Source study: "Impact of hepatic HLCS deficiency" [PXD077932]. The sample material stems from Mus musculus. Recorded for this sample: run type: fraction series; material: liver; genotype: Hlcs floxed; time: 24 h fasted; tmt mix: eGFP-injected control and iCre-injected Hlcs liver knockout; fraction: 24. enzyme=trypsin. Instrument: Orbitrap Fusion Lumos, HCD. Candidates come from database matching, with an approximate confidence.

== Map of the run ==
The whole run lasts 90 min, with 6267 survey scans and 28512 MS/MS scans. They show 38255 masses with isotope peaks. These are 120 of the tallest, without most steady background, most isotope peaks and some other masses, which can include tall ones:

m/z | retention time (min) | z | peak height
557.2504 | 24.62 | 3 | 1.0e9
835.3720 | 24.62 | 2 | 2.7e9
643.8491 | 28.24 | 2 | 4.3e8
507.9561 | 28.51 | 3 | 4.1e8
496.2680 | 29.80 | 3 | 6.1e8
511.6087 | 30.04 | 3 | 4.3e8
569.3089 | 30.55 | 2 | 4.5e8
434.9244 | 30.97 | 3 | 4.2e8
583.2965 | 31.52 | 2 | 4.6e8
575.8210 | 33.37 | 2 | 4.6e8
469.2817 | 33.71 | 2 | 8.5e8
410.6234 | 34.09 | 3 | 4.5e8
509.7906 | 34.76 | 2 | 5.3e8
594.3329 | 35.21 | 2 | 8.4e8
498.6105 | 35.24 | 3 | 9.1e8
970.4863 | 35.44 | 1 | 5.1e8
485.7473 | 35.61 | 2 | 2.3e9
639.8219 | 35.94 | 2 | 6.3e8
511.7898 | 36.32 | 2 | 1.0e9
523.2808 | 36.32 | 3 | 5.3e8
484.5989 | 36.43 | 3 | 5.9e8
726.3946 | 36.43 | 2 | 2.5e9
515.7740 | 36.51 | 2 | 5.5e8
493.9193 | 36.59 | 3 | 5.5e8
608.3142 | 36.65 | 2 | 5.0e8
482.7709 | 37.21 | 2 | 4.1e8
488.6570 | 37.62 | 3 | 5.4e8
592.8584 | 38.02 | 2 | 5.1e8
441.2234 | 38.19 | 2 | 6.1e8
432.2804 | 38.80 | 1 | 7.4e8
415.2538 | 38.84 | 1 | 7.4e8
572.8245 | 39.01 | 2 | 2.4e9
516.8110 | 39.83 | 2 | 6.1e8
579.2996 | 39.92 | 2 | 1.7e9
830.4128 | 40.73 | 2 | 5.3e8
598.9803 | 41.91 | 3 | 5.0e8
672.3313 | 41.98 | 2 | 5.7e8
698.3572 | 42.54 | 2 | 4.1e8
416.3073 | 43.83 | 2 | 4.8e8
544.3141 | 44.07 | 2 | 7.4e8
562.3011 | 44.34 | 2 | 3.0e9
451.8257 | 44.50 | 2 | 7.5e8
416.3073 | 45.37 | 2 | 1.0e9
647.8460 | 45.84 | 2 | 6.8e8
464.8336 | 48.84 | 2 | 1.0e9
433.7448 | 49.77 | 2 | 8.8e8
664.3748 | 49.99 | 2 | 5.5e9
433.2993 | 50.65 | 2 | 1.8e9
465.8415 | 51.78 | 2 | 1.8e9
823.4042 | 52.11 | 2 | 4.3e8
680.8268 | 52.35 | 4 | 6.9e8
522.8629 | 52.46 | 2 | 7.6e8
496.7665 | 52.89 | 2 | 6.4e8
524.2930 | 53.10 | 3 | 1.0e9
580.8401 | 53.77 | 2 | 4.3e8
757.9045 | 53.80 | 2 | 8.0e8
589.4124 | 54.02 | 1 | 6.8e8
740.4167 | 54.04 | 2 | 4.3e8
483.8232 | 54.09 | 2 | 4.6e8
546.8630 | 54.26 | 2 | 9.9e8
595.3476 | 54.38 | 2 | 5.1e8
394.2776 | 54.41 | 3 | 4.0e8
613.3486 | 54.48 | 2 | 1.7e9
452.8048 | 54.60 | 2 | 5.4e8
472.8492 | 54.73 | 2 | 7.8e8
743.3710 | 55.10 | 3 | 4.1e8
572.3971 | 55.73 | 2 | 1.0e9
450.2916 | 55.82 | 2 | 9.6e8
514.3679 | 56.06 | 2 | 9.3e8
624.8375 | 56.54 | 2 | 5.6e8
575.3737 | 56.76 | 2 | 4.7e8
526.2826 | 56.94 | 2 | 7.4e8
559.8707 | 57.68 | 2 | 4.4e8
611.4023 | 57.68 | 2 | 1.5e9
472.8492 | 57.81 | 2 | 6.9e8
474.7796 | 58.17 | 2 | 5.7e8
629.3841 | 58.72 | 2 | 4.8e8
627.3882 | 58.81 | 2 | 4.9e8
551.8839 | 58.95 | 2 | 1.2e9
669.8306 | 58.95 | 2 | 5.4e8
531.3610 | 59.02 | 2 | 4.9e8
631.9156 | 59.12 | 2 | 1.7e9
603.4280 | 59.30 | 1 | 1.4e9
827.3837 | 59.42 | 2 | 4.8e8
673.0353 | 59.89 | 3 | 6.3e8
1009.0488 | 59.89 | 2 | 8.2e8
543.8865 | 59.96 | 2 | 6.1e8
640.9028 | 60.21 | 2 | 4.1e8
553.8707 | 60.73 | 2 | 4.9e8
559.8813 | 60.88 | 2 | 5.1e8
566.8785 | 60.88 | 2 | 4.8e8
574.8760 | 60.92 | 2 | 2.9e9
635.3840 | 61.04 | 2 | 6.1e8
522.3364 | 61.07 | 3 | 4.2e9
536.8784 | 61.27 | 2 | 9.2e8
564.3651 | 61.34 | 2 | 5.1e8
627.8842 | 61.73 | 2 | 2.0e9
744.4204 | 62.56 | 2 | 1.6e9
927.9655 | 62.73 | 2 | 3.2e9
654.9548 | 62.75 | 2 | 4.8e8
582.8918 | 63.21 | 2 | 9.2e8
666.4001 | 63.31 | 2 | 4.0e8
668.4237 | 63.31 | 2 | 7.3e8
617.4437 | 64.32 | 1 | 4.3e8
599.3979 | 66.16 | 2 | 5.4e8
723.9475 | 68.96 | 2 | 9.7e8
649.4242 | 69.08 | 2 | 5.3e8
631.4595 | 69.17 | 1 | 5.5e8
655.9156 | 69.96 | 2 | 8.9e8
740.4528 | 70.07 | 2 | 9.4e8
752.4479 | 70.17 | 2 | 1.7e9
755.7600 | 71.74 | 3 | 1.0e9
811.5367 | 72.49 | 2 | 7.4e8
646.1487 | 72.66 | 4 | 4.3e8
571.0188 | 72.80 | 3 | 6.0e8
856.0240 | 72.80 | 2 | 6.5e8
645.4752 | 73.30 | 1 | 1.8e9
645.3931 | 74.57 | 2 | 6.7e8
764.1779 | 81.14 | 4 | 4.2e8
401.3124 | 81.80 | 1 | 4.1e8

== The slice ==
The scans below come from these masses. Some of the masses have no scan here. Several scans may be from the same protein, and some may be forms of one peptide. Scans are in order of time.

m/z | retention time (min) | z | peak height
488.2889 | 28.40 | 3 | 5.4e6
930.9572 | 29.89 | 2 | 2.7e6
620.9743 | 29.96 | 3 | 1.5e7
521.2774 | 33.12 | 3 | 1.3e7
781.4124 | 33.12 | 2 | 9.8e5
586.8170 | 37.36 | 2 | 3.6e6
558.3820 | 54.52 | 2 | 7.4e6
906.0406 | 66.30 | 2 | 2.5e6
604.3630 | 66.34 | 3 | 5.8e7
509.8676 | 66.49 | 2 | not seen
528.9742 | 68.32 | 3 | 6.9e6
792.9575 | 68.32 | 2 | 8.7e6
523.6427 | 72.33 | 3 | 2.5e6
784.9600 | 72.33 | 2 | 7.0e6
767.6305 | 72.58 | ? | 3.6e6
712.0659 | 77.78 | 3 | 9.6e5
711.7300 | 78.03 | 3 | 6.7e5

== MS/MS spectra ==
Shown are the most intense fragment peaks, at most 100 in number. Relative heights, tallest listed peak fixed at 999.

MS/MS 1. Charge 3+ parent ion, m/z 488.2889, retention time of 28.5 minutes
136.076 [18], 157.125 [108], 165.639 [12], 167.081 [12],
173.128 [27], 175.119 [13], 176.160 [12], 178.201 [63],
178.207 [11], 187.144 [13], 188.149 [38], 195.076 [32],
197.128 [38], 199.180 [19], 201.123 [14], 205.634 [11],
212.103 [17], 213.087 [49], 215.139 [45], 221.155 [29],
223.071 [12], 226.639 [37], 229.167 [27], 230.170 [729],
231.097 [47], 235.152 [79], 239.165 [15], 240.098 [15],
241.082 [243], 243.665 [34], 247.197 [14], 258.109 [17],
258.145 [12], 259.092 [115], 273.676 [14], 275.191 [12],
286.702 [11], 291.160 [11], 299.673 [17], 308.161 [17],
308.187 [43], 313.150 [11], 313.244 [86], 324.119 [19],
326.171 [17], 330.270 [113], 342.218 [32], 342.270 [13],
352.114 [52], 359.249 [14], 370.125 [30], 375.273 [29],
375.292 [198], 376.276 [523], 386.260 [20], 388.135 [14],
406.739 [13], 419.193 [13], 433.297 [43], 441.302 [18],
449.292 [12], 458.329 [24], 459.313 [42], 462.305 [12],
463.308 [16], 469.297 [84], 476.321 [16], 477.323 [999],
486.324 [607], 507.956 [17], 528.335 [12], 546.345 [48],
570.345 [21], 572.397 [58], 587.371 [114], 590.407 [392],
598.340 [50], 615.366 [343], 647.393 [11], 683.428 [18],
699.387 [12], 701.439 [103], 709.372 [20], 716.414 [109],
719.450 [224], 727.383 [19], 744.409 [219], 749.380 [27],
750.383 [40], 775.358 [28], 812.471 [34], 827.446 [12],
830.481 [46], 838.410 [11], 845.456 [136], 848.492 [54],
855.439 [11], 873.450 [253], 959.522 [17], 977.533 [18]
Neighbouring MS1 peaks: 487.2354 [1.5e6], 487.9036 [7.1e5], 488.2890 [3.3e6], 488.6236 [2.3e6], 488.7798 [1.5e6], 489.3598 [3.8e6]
Peptide: K(+229.16)QEEELTK(+229.16)
Certainty: moderate
Other possibilities: (+229.16)-KQEEELTK(+229.16) [very low]
Localization is not certain.
Interpreted peaks (first sequence): 187.14 int(LT-28); 197.13 int(LT-18); 215.14 int(LT); 230.17 whole tag; 231.10 int(EE-28); 235.15 b2-17^2; 239.17 y2^2; 240.10 int(QE-18); 241.08 int(EE-18); 243.67 b2^2; 258.11 int(QE); 259.09 int(EE); 286.70 y3-18^2; 299.67 b3-17^2; 308.19 b3^2; 330.27 a1; 359.25 y1-17; 370.13 int(EEE-18); 376.28 y1; 388.14 int(EEE); 458.33 a2; 459.31 y2-18; 469.30 b2-17; 477.32 y2; 486.32 b2; 572.40 y3-18; 587.37 a3; 590.41 y3; 598.34 b3-17; 615.37 b3; 701.44 y4-18; 716.41 a4; 719.45 y4; 727.38 b4-17; 744.41 b4; 830.48 y5-18; 845.46 a5; 848.49 y5; 855.44 b5-18; 873.45 b5; 959.52 y6-18; 977.53 y6

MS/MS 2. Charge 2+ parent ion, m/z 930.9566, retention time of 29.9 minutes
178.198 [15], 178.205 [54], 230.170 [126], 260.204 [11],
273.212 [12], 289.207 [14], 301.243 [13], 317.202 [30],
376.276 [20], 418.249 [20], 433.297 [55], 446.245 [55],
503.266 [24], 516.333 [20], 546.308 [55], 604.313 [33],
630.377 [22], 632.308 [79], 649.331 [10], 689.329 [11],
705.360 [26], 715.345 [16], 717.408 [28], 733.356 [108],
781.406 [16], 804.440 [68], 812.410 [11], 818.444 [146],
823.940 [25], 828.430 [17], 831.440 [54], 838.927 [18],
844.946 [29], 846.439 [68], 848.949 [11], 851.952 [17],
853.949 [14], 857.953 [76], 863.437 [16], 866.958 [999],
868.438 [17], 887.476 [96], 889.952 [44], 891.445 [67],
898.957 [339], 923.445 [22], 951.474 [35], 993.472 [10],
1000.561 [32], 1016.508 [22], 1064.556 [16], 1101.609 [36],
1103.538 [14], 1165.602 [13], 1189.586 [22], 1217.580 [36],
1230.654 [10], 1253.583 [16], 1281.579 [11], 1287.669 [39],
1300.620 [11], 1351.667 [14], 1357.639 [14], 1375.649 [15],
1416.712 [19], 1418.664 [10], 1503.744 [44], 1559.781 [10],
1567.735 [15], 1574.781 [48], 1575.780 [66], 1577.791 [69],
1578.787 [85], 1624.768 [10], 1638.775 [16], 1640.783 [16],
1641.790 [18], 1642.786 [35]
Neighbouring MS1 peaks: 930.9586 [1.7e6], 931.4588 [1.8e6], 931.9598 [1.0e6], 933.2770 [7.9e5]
Peptide: (+229.16)-SEGETIM(+15.99)SSNM(+15.99)GK(+229.16)
Certainty: high
Other possibilities: -
Interpreted peaks: 230.17 whole tag; 289.21 a1; 317.20 b1; 376.28 y1; 418.25 a2; 433.30 y2; 446.25 b2; 503.27 b3; 516.33 y3-64; 604.31 a4; 630.38 y4-64; 632.31 b4; 705.36 a5; 715.35 b5-18; 717.41 y5-64; 733.36 b5; 781.41 y5; 804.44 y6-64; 818.44 a6; 828.43 b6-18; 846.44 b6; 868.44 y6; 898.96 precursor-64^2; 951.47 y7-64; 993.47 b7; 1016.51 b8-64; 1064.56 y8-64; 1103.54 b9-64; 1165.60 y9-64; 1217.58 b10-64; 1253.58 a10; 1281.58 b10; 1351.67 y11-64

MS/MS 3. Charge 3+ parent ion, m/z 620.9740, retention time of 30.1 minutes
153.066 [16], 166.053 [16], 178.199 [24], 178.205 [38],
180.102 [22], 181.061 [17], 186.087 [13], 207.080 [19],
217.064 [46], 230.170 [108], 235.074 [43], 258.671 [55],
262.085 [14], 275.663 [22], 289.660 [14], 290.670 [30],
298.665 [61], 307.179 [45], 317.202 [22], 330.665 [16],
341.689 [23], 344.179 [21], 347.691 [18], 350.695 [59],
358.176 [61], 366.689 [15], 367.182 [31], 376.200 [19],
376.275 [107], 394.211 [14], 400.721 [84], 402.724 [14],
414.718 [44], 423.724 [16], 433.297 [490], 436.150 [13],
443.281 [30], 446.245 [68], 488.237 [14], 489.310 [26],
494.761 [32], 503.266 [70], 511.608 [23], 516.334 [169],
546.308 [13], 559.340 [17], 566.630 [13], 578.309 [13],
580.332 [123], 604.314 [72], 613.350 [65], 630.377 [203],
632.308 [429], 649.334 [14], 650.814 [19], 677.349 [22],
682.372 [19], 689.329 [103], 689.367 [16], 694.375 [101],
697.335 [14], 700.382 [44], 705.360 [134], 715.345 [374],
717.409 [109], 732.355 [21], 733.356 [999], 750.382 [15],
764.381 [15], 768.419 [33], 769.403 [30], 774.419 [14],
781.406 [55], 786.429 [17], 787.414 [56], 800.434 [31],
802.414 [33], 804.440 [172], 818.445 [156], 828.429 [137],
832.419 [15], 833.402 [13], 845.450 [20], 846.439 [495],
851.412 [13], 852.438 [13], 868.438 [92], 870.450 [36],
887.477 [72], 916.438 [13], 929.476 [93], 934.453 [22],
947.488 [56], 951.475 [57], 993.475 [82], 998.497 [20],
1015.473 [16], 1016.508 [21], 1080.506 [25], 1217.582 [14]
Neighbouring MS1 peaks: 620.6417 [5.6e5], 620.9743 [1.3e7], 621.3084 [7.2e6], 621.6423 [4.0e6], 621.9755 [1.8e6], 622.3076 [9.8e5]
The same neutral mass as scan 2, in a different charge state and at about the same time. Shared peaks include that scan's b4, b5, b6, b7, y1, y2, y5 and y6.
Peptide: (+229.16)-SEGETIM(+15.99)SSNM(+15.99)GK(+229.16)
Certainty: very high
Other possibilities: -
Interpreted peaks: 207.08 int(M(+15.99)S-28); 217.06 int(M(+15.99)S-18); 230.17 whole tag; 235.07 int(M(+15.99)S); 258.67 y3-64^2; 262.09 int(NM(+15.99)); 290.67 y3^2; 317.20 b1; 344.18 int(ETI); 347.69 y4^2; 376.28 y1; 433.30 y2; 436.15 int(M(+15.99)SSN); 446.25 b2; 503.27 b3; 516.33 y3-64; 580.33 y3; 604.31 a4; 630.38 y4-64; 632.31 b4; 677.35 y4-17; 694.38 y4; 705.36 a5; 715.35 b5-18; 717.41 y5-64; 733.36 b5; 764.38 y5-17; 781.41 y5; 804.44 y6-64; 818.45 a6; 828.43 b6-18; 846.44 b6; 851.41 y6-17; 868.44 y6; 929.48 b7-64; 951.48 y7-64; 993.48 b7; 1015.47 y7; 1016.51 b8-64; 1080.51 b8; 1217.58 b10-64

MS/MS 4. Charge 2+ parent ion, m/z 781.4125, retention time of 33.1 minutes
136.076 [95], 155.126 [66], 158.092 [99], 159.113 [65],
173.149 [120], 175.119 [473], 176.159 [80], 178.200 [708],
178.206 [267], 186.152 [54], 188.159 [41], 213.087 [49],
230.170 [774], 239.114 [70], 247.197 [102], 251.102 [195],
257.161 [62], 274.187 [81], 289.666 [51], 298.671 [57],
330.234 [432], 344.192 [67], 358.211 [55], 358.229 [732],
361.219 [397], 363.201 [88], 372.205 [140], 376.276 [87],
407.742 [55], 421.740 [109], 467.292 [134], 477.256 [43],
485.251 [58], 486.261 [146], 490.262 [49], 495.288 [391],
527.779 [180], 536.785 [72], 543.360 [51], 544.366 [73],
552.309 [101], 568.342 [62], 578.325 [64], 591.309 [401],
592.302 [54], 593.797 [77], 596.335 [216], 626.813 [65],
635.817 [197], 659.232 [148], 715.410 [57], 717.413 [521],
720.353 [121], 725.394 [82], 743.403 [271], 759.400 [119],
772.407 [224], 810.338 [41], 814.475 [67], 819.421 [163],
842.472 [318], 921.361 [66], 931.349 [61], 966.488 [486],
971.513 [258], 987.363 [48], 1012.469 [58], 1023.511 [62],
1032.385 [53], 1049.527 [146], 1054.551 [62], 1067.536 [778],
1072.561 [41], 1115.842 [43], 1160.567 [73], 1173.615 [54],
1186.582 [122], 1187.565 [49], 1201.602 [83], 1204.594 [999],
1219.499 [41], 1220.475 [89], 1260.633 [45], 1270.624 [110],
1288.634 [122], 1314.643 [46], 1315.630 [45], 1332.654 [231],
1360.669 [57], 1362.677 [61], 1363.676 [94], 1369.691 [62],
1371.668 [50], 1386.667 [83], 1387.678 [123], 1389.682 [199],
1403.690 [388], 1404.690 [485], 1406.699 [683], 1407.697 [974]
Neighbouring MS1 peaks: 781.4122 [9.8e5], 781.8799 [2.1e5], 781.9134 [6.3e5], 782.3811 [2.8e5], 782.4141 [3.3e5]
Peptide: (+229.16)-QHTFVETESVR
Certainty: very high
Other possibilities: -
Interpreted peaks: 158.09 y1-17; 175.12 y1; 230.17 whole tag; 239.11 int(HT); 257.16 y2-17; 274.19 y2; 330.23 a1; 344.19 y3-17; 358.23 b1; 361.22 y3; 421.74 b5^2; 467.29 a2; 477.26 b6-18^2; 485.25 int(HTFV); 486.26 b6^2; 490.26 y4; 495.29 b2; 527.78 b7-18^2; 536.79 b7^2; 568.34 a3; 578.33 b3-18; 591.31 y5; 592.30 b8-18^2; 593.80 y10-18^2; 596.34 b3; 635.82 b9-18^2; 715.41 a4; 720.35 y6; 725.39 b4-18; 743.40 b4; 772.41 precursor-18^2; 814.48 a5; 819.42 y7; 842.47 b5; 966.49 y8; 971.51 b6; 1049.53 y9-18; 1054.55 b7-18; 1067.54 y9; 1072.56 b7; 1173.62 a8; 1186.58 y10-18; 1187.57 y10-17; 1201.60 b8; 1204.59 y10; 1260.63 a9; 1270.62 b9-18; 1288.63 b9; 1369.69 b10-18

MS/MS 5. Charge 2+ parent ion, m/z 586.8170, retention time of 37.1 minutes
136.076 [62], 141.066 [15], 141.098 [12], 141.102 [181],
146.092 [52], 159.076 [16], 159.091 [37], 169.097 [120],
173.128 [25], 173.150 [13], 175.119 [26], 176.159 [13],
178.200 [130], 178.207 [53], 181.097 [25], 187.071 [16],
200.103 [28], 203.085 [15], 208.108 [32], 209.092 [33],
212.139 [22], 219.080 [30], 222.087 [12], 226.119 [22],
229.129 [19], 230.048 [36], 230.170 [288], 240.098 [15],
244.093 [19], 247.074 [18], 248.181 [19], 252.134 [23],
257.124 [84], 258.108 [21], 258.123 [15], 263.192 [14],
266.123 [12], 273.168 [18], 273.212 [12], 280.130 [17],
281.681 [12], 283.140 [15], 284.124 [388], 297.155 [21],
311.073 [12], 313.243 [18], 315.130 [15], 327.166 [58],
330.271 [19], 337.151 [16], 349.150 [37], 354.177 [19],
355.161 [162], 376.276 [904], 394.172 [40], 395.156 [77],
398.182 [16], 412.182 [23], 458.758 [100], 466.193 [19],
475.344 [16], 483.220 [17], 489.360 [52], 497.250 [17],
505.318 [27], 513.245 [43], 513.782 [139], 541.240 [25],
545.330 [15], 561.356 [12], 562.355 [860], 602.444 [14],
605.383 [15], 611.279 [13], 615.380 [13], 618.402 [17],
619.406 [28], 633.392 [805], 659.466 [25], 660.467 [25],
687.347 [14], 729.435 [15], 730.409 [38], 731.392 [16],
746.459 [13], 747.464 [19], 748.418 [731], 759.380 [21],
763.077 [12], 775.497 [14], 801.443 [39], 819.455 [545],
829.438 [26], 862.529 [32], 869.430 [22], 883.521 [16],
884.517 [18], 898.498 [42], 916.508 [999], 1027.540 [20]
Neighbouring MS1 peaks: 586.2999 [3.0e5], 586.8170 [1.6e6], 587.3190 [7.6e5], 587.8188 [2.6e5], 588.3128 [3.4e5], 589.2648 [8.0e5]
Peptide: GAQPADAWK(+229.16)
Certainty: very high
Other possibilities: -
Interpreted peaks: 141.10 int(PA-28); 159.08 int(AD-28); 159.09 imm. W; 169.10 int(PA); 187.07 int(AD); 200.10 int(AQ); 226.12 int(QP); 229.13 a3; 230.17 whole tag; 240.10 b3-17; 257.12 b3; 258.11 int(ADA); 258.12 int(AW); 284.12 int(PAD); 297.16 int(AQP); 337.15 b4-17; 354.18 b4; 355.16 int(PADA); 376.28 y1; 412.18 int(QPAD); 458.76 y6^2; 513.78 y7-18^2; 541.24 int(PADAW); 545.33 y2-17; 562.36 y2; 611.28 b7; 615.38 y3-18; 633.39 y3; 730.41 y4-18; 731.39 y4-17; 748.42 y4; 801.44 y5-18; 819.46 y5; 898.50 y6-18; 916.51 y6; 1027.54 y7-17

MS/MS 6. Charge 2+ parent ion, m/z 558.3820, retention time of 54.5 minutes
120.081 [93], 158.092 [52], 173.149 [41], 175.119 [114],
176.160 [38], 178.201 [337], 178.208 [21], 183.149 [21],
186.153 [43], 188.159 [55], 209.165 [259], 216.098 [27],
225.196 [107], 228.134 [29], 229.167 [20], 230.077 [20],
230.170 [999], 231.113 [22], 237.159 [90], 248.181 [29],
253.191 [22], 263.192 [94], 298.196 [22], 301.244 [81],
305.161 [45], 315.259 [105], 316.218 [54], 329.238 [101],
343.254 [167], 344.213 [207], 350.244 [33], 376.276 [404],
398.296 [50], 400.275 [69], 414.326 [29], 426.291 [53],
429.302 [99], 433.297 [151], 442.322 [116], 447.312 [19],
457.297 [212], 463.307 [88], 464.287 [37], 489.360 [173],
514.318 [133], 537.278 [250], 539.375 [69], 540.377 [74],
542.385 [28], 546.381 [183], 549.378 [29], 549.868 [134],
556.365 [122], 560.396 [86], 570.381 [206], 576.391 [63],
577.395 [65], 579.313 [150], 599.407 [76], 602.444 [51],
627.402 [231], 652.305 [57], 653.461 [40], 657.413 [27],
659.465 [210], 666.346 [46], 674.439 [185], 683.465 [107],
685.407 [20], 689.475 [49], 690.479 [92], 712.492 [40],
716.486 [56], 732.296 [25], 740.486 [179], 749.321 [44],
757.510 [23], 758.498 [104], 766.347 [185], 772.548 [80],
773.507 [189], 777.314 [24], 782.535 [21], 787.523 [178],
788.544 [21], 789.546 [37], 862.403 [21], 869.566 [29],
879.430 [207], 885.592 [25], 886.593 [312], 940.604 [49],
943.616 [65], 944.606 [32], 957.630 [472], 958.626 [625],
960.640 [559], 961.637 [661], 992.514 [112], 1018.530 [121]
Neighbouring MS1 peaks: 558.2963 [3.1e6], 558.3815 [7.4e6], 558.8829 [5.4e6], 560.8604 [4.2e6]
Peptide: (+229.16)-VAGVLAK(+229.16)
Certainty: moderate
Other possibilities: -
Interpreted peaks: 230.17 whole tag; 301.24 a1; 329.24 b1; 376.28 y1; 400.28 b2; 429.30 a3; 447.31 y2; 457.30 b3; 542.39 y3-18; 549.38 precursor-18^2; 549.87 precursor-17^2; 556.37 b4; 560.40 y3; 659.47 y4; 712.49 a6; 716.49 y5; 740.49 b6; 787.52 y6

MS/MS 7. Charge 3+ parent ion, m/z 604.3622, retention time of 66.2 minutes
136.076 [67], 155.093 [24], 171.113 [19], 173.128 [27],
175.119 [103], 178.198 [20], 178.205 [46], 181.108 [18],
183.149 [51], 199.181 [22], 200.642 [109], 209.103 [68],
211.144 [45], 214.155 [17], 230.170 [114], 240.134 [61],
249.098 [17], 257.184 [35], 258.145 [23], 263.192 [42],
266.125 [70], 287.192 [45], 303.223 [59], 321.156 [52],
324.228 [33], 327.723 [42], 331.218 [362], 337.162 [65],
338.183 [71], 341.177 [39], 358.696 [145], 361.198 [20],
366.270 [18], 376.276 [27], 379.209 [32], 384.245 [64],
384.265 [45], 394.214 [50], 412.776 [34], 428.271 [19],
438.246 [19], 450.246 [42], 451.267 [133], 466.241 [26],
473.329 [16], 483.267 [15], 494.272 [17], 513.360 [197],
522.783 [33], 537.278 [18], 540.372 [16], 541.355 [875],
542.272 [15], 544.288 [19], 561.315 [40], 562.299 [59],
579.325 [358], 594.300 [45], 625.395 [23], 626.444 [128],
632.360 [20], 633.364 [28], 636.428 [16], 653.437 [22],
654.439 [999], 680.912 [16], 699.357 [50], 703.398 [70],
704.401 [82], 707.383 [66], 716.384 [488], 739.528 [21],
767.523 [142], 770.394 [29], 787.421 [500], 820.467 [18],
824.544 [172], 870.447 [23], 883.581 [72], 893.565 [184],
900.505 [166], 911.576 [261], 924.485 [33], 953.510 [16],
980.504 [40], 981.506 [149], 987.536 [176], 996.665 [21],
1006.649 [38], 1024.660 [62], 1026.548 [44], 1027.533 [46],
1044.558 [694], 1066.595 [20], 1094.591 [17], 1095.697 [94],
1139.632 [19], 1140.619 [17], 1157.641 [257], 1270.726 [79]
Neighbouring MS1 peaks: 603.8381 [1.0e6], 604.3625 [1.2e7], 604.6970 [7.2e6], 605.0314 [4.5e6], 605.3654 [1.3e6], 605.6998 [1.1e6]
Peptide: (+229.16)-TPILLGSLAHQIYR
Certainty: very high
Other possibilities: -
Interpreted peaks: 136.08 imm. Y; 171.11 int(LG); 175.12 y1; 181.11 int(AH-28); 183.15 int(PI-28); 209.10 int(AH); 211.14 int(PI); 230.17 whole tag; 240.13 int(LGS-18); 258.15 int(LGS); 266.13 int(HQ); 303.22 a1; 321.16 y2-17; 324.23 int(PIL); 331.22 b1; 337.16 int(AHQ); 338.18 y2; 358.70 y5^2; 379.21 int(HQI); 394.21 y6^2; 428.27 b2; 450.25 int(LAHQ); 451.27 y3; 494.27 y8^2; 513.36 a3; 522.78 y9^2; 541.36 b3; 542.27 int(HQIY); 561.32 y4-18; 562.30 y4-17; 579.33 y4; 626.44 a4; 636.43 b4-18; 654.44 b4; 680.91 b11^2; 699.36 y5-17; 716.38 y5; 739.53 a5; 767.52 b5; 770.39 y6-17; 787.42 y6; 824.54 b6; 883.58 a7; 893.57 b7-18; 900.51 y7; 911.58 b7; 987.54 y8; 996.67 a8; 1006.65 b8-18; 1024.66 b8; 1026.55 y9-18; 1027.53 y9-17; 1044.56 y9; 1095.70 b9; 1139.63 y10-18; 1140.62 y10-17; 1157.64 y10; 1270.73 y11

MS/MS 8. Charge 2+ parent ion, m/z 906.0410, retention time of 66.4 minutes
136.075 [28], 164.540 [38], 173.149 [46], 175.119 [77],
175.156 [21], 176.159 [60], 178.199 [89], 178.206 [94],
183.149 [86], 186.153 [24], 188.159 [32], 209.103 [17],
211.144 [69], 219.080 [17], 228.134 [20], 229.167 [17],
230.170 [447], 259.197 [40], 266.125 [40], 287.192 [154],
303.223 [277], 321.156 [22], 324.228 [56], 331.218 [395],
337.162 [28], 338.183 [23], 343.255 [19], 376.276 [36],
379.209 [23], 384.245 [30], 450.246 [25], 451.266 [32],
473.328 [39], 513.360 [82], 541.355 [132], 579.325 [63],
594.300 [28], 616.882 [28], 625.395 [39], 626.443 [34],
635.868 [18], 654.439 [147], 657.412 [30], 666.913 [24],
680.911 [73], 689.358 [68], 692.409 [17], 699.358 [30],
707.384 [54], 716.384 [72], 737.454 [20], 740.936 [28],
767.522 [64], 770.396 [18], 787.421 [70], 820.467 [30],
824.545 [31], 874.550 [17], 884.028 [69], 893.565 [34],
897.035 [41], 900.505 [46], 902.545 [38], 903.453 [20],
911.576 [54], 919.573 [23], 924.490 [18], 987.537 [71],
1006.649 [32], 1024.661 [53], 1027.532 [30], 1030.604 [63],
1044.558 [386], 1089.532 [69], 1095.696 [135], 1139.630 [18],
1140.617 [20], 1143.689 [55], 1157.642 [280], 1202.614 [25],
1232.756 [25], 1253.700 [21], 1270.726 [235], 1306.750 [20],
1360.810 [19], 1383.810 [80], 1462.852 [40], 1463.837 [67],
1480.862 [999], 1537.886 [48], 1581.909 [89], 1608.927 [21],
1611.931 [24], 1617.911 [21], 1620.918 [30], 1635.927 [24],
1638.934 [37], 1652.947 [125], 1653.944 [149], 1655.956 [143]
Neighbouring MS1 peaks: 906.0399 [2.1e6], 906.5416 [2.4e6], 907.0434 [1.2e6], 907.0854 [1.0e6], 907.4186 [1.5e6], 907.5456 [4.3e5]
The same neutral mass as scan 7, in a different charge state and at about the same time. The peaks in common include scan 7's y4, y5, y6, y7, y8, y9, y10 and y11.
Peptide: (+229.16)-TPILLGSLAHQIYR
Certainty: very high
Other possibilities: -
Interpreted peaks: 136.08 imm. Y; 175.12 y1; 183.15 int(PI-28); 209.10 int(AH); 211.14 int(PI); 230.17 whole tag; 266.13 int(HQ); 303.22 a1; 321.16 y2-17; 324.23 int(PIL); 331.22 b1; 337.16 int(AHQ); 338.18 y2; 379.21 int(HQI); 450.25 int(LAHQ); 451.27 y3; 513.36 a3; 541.36 b3; 579.33 y4; 616.88 b10^2; 626.44 a4; 635.87 y11^2; 654.44 b4; 680.91 b11^2; 692.41 y12^2; 699.36 y5-17; 716.38 y5; 737.45 b12^2; 740.94 y13^2; 767.52 b5; 770.40 y6-17; 787.42 y6; 824.55 b6; 893.57 b7-18; 897.04 precursor-18^2; 900.51 y7; 911.58 b7; 987.54 y8; 1006.65 b8-18; 1024.66 b8; 1027.53 y9-17; 1044.56 y9; 1095.70 b9; 1139.63 y10-18; 1140.62 y10-17; 1157.64 y10; 1232.76 b10; 1253.70 y11-17; 1270.73 y11; 1360.81 b11; 1383.81 y12; 1462.85 y13-18; 1463.84 y13-17; 1480.86 y13

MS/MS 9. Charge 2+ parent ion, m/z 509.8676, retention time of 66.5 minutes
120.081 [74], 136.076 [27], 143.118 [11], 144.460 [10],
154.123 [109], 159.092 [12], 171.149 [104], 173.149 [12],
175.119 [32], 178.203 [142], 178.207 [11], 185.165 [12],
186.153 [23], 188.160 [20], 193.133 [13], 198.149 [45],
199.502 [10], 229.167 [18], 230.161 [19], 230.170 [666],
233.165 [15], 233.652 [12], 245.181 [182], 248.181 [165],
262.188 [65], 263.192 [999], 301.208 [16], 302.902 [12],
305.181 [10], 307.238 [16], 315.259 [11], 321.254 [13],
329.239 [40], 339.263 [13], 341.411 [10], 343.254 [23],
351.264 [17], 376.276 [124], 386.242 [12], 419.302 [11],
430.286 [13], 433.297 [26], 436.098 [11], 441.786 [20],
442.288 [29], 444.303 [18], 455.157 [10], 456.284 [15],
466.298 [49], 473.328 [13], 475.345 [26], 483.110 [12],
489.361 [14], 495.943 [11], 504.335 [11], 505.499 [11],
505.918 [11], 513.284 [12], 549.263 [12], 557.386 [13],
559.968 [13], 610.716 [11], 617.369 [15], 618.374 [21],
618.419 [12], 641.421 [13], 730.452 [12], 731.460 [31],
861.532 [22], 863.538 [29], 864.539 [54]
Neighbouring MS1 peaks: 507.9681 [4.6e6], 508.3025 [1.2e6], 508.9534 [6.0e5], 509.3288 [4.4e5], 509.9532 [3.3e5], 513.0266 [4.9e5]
Peptide: none found

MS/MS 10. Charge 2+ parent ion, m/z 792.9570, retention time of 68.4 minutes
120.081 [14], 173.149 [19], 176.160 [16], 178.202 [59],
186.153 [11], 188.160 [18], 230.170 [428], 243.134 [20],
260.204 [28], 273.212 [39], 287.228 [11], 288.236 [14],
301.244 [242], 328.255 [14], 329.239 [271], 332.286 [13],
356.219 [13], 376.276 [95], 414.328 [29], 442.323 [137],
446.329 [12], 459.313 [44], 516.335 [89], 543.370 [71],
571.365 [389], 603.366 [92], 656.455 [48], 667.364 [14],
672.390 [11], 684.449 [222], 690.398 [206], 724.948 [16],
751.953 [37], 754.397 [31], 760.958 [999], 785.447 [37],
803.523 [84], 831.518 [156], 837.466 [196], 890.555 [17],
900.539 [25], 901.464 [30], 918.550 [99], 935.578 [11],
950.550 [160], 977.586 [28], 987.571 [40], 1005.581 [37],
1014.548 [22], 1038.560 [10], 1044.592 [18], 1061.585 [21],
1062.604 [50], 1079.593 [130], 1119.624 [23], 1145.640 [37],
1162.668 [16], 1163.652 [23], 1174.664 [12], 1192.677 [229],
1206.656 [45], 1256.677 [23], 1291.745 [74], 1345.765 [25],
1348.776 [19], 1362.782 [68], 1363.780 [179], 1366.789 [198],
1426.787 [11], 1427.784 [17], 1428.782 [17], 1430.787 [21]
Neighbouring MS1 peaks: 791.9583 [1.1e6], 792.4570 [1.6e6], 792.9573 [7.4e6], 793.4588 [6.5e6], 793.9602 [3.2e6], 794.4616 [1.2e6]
Peptide: (+229.16)-VLELFSSGM(+15.99)K(+229.16)
Certainty: very high
Other possibilities: -
Interpreted peaks: 120.08 imm. F; 230.17 whole tag; 301.24 a1; 329.24 b1; 356.22 int(LEL); 376.28 y1; 414.33 a2; 442.32 b2; 459.31 y2-64; 516.34 y3-64; 543.37 a3; 571.37 b3; 603.37 y4-64; 656.46 a4; 667.36 y4; 684.45 b4; 690.40 y5-64; 754.40 y5; 760.96 precursor-64^2; 803.52 a5; 831.52 b5; 837.47 y6-64; 890.56 a6; 900.54 b6-18; 901.46 y6; 918.55 b6; 950.55 y7-64; 977.59 a7; 987.57 b7-18; 1005.58 b7; 1014.55 y7; 1044.59 b8-18; 1062.60 b8; 1079.59 y8-64; 1145.64 b9-64; 1192.68 y9-64; 1256.68 y9

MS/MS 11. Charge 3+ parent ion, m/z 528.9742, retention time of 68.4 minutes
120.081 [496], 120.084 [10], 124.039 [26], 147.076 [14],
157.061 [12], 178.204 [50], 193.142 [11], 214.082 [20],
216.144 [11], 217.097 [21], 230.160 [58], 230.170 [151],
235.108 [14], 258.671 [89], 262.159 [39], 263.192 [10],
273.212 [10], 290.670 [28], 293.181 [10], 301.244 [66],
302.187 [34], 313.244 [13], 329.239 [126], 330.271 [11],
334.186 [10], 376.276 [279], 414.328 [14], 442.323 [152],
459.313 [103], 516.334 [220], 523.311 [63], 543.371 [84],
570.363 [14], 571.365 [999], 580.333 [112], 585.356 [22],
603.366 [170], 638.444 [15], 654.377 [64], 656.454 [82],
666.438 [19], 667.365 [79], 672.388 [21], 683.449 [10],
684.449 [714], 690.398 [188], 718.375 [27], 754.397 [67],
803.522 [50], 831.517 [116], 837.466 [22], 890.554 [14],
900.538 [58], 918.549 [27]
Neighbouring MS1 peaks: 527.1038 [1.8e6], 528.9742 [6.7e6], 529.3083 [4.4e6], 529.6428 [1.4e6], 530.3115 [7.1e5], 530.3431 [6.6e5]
Same neutral mass as scan 10, in a different charge state and at about the same time. Recurring here: that scan's b2, b3, b4, b5, b6, y1, y4 and y5.
Peptide: (+229.16)-VLELFSSGM(+15.99)K(+229.16)
Certainty: very high
Other possibilities: -
Interpreted peaks: 120.08 imm. F; 217.10 int(FS-18); 230.16 y2-64^2; 230.17 whole tag; 235.11 int(FS); 258.67 y3-64^2; 262.16 y2^2; 290.67 y3^2; 301.24 a1; 302.19 y4-64^2; 329.24 b1; 334.19 y4^2; 376.28 y1; 414.33 a2; 442.32 b2; 459.31 y2-64; 516.33 y3-64; 523.31 y2; 543.37 a3; 571.37 b3; 580.33 y3; 603.37 y4-64; 656.45 a4; 666.44 b4-18; 667.37 y4; 684.45 b4; 690.40 y5-64; 754.40 y5; 803.52 a5; 831.52 b5; 837.47 y6-64; 890.55 a6; 900.54 b6-18; 918.55 b6

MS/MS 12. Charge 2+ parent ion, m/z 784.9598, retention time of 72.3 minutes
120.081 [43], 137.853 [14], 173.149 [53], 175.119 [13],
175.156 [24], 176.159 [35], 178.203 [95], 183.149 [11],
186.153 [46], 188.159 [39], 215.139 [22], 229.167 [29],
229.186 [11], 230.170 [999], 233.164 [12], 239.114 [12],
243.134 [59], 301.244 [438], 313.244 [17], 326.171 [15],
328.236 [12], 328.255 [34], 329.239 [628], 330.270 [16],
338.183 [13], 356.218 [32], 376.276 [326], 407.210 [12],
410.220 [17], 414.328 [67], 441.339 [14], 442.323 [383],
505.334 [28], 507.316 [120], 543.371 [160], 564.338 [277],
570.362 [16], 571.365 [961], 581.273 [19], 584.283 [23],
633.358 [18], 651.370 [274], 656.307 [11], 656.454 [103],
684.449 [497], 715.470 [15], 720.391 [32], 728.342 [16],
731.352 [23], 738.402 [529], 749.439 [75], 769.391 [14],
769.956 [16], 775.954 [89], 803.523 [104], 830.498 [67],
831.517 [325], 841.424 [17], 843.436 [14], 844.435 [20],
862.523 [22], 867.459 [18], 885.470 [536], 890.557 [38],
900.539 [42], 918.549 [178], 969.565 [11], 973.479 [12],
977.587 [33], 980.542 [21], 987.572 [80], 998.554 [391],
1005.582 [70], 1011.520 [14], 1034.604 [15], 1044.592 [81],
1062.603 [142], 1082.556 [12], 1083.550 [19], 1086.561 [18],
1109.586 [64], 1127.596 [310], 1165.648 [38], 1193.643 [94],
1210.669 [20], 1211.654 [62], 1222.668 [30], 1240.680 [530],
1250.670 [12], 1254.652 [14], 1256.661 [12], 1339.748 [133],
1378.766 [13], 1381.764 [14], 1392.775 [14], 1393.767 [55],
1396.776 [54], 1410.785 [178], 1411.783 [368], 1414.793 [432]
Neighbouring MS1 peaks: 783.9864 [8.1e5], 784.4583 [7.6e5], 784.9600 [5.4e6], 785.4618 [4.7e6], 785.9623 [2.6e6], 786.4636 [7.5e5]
Against scan 10, this peptide measures about 15.99 Da lighter. The peaks in common include scan 10's b2, b3, b4, b5, b6, b7, b8 and y1. Shifted by that mass: that scan's y4 to 651.37, y5 to 738.40, y6 to 885.47, y7 to 998.55, y9 to 1240.68.
Peptide: (+229.16)-VLELFSSGMK(+229.16)
Certainty: very high
Other possibilities: -
Interpreted peaks: 120.08 imm. F; 215.14 int(LE-28); 230.17 whole tag; 243.13 int(LE); 301.24 a1; 329.24 b1; 356.22 int(LEL); 376.28 y1; 414.33 a2; 442.32 b2; 507.32 y2; 543.37 a3; 564.34 y3; 571.37 b3; 633.36 y4-18; 651.37 y4; 656.45 a4; 684.45 b4; 720.39 y5-18; 738.40 y5; 775.95 precursor-18^2; 803.52 a5; 831.52 b5; 867.46 y6-18; 885.47 y6; 890.56 a6; 900.54 b6-18; 918.55 b6; 977.59 a7; 980.54 y7-18; 987.57 b7-18; 998.55 y7; 1005.58 b7; 1034.60 a8; 1044.59 b8-18; 1062.60 b8; 1109.59 y8-18; 1127.60 y8; 1165.65 a9; 1193.64 b9; 1222.67 y9-18; 1240.68 y9

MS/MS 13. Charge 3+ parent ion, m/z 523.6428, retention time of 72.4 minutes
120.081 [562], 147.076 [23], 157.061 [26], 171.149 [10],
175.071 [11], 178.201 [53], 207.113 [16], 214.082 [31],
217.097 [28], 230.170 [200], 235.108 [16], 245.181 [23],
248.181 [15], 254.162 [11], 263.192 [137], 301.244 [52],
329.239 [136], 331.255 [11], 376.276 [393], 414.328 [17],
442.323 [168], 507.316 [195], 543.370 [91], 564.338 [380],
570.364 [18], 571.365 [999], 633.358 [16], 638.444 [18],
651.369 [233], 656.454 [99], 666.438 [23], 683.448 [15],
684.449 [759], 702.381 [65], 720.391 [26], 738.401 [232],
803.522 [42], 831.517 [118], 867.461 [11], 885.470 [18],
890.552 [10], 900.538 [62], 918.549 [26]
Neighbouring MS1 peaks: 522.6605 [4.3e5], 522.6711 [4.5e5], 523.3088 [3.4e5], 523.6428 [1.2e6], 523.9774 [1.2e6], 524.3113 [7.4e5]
Same neutral mass as scan 12, in a different charge state and at about the same time. Shared peaks include that scan's b5, b6, y1, y2, y3, y4, y5 and y6.
Peptide: (+229.16)-VLELFSSGMK(+229.16)
Certainty: very high
Other possibilities: -
Interpreted peaks: 120.08 imm. F; 147.08 int(SS-28); 157.06 int(SS-18); 175.07 int(SS); 207.11 int(FS-28); 217.10 int(FS-18); 230.17 whole tag; 235.11 int(FS); 254.16 y2^2; 301.24 a1; 329.24 b1; 376.28 y1; 414.33 a2; 442.32 b2; 507.32 y2; 543.37 a3; 564.34 y3; 571.37 b3; 633.36 y4-18; 651.37 y4; 656.45 a4; 666.44 b4-18; 684.45 b4; 720.39 y5-18; 738.40 y5; 803.52 a5; 831.52 b5; 867.46 y6-18; 885.47 y6; 890.55 a6; 900.54 b6-18; 918.55 b6

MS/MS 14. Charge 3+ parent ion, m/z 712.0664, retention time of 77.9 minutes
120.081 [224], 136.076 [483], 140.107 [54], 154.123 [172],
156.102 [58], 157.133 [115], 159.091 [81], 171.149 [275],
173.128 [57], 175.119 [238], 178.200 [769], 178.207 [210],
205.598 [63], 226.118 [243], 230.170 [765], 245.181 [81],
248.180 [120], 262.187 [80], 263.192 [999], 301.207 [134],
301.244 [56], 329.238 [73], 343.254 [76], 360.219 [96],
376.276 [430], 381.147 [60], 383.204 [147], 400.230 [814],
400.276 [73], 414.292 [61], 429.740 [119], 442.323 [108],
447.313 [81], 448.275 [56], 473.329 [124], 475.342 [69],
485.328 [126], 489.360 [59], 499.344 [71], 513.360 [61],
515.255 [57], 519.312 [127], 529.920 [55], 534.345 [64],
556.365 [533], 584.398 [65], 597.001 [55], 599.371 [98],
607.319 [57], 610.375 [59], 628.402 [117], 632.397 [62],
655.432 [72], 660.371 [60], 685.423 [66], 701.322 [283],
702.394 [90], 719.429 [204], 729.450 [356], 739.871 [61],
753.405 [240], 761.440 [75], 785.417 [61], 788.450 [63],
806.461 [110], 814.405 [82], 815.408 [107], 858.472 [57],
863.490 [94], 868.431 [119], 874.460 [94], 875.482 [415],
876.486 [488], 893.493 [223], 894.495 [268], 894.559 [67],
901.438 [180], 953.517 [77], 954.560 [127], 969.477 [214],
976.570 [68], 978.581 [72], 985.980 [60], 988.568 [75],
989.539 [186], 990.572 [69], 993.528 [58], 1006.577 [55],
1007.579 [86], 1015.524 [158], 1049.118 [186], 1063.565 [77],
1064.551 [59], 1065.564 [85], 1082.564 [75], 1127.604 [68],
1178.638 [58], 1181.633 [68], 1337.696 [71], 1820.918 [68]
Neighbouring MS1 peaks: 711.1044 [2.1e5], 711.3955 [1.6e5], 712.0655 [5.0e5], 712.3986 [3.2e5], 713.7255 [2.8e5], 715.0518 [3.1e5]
Peptide: (+229.16)-LAAAYSSILLSLGEDPQR picked at isotope +1
Certainty: very high
Other possibilities: -
Interpreted peaks: 136.08 imm. Y; 175.12 y1; 230.17 whole tag; 343.25 b1; 383.20 y3-17; 400.23 y3; 414.29 b2; 485.33 b3; 515.26 y4; 556.37 b4; 701.32 y6; 719.43 b5; 788.45 b6-18; 806.46 b6; 814.41 y7; 815.41 y7 13C; 875.48 b7-18; 876.49 b7-18 13C; 893.49 b7; 894.50 b7 13C; 901.44 y8; 978.58 a8; 988.57 b8-18; 1006.58 b8; 1007.58 b8 13C; 1127.60 y10

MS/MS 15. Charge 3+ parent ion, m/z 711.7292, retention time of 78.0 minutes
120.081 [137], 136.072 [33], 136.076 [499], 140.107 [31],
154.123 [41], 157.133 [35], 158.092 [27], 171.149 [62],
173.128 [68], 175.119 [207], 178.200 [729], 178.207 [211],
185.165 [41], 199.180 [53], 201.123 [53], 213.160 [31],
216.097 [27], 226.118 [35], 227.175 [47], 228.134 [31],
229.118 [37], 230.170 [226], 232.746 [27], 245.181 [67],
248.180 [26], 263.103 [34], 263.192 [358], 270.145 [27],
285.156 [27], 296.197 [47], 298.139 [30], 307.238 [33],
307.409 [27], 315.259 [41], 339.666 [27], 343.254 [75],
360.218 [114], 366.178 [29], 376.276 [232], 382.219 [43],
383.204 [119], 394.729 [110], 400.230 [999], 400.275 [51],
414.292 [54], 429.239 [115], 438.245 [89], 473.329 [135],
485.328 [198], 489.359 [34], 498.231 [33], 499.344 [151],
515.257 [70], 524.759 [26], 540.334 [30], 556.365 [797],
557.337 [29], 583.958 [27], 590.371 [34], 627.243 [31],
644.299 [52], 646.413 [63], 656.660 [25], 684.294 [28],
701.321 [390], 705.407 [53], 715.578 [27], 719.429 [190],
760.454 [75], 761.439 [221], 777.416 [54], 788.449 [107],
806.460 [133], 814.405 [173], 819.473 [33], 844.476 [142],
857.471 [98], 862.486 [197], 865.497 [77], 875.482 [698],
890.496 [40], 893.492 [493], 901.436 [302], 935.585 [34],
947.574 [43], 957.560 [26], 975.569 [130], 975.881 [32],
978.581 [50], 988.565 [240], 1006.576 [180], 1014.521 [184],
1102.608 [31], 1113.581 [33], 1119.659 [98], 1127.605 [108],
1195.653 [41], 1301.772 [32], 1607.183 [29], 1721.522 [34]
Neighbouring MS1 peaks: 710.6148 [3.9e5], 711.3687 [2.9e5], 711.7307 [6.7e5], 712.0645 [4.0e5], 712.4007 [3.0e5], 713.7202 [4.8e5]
Peptide: (+229.16)-LAAAYSSILLSLGEDPQR
Certainty: very high
Other possibilities: -
Interpreted peaks: 136.08 imm. Y; 158.09 y1-17; 173.13 int(SI-28); 175.12 y1; 199.18 int(IL-28); 201.12 int(SI); 226.12 int(PQ); 227.18 int(IL); 230.17 whole tag; 315.26 a1; 343.25 b1; 382.22 y3-18; 383.20 y3-17; 400.23 y3; 414.29 b2; 485.33 b3; 498.23 y4-17; 515.26 y4; 556.37 b4; 644.30 y5; 684.29 y6-17; 701.32 y6; 719.43 b5; 788.45 b6-18; 806.46 b6; 814.41 y7; 865.50 a7; 875.48 b7-18; 893.49 b7; 901.44 y8; 978.58 a8; 988.57 b8-18; 1006.58 b8; 1014.52 y9; 1119.66 b9; 1127.61 y10; 1301.77 b11-18

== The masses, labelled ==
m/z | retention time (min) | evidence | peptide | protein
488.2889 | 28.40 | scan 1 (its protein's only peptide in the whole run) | K(+229.16)QEEELTK(+229.16) (site uncertain) | Ubxn4 (rests on one peptide)
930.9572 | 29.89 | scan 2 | (+229.16)-SEGETIM(+15.99)SSNM(+15.99)GK(+229.16) | Arcn1
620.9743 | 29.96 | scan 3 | (+229.16)-SEGETIM(+15.99)SSNM(+15.99)GK(+229.16) | Arcn1
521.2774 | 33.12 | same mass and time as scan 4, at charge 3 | (+229.16)-QHTFVETESVR | Arcn1
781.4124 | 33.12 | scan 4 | (+229.16)-QHTFVETESVR | Arcn1
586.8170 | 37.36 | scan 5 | GAQPADAWK(+229.16) | Gch1
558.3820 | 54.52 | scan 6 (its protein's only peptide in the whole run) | (+229.16)-VAGVLAK(+229.16) (uncertain) | Pbsn, if the peptide is right (rests on one peptide)
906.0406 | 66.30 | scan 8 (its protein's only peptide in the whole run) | (+229.16)-TPILLGSLAHQIYR | Hibadh (rests on one peptide)
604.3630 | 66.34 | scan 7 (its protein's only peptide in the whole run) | (+229.16)-TPILLGSLAHQIYR | Hibadh (rests on one peptide)
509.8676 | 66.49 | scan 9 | unassigned | -
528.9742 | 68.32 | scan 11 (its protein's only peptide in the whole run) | (+229.16)-VLELFSSGM(+15.99)K(+229.16) | Nat8f2 (rests on one peptide)
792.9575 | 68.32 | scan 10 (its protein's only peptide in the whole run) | (+229.16)-VLELFSSGM(+15.99)K(+229.16) | Nat8f2 (rests on one peptide)
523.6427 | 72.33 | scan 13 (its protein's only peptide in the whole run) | (+229.16)-VLELFSSGMK(+229.16) | Nat8f2 (rests on one peptide)
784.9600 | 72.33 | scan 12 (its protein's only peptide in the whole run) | (+229.16)-VLELFSSGMK(+229.16) | Nat8f2 (rests on one peptide)
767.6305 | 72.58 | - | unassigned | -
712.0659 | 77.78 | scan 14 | (+229.16)-LAAAYSSILLSLGEDPQR picked at isotope +1 | Gch1
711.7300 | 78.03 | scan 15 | (+229.16)-LAAAYSSILLSLGEDPQR | Gch1

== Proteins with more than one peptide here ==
- Scans 2, 3 and 4: 2 peptides of Coatomer subunit delta (Arcn1, Q5XJY5). These scans cover residues 45-55 and 244-256 of its 511 residues.
- Scans 5, 14 and 15: 2 peptides of GTP cyclohydrolase 1 (Gch1, Q05915). These scans cover residues 37-45 and 62-79 of its 241 residues.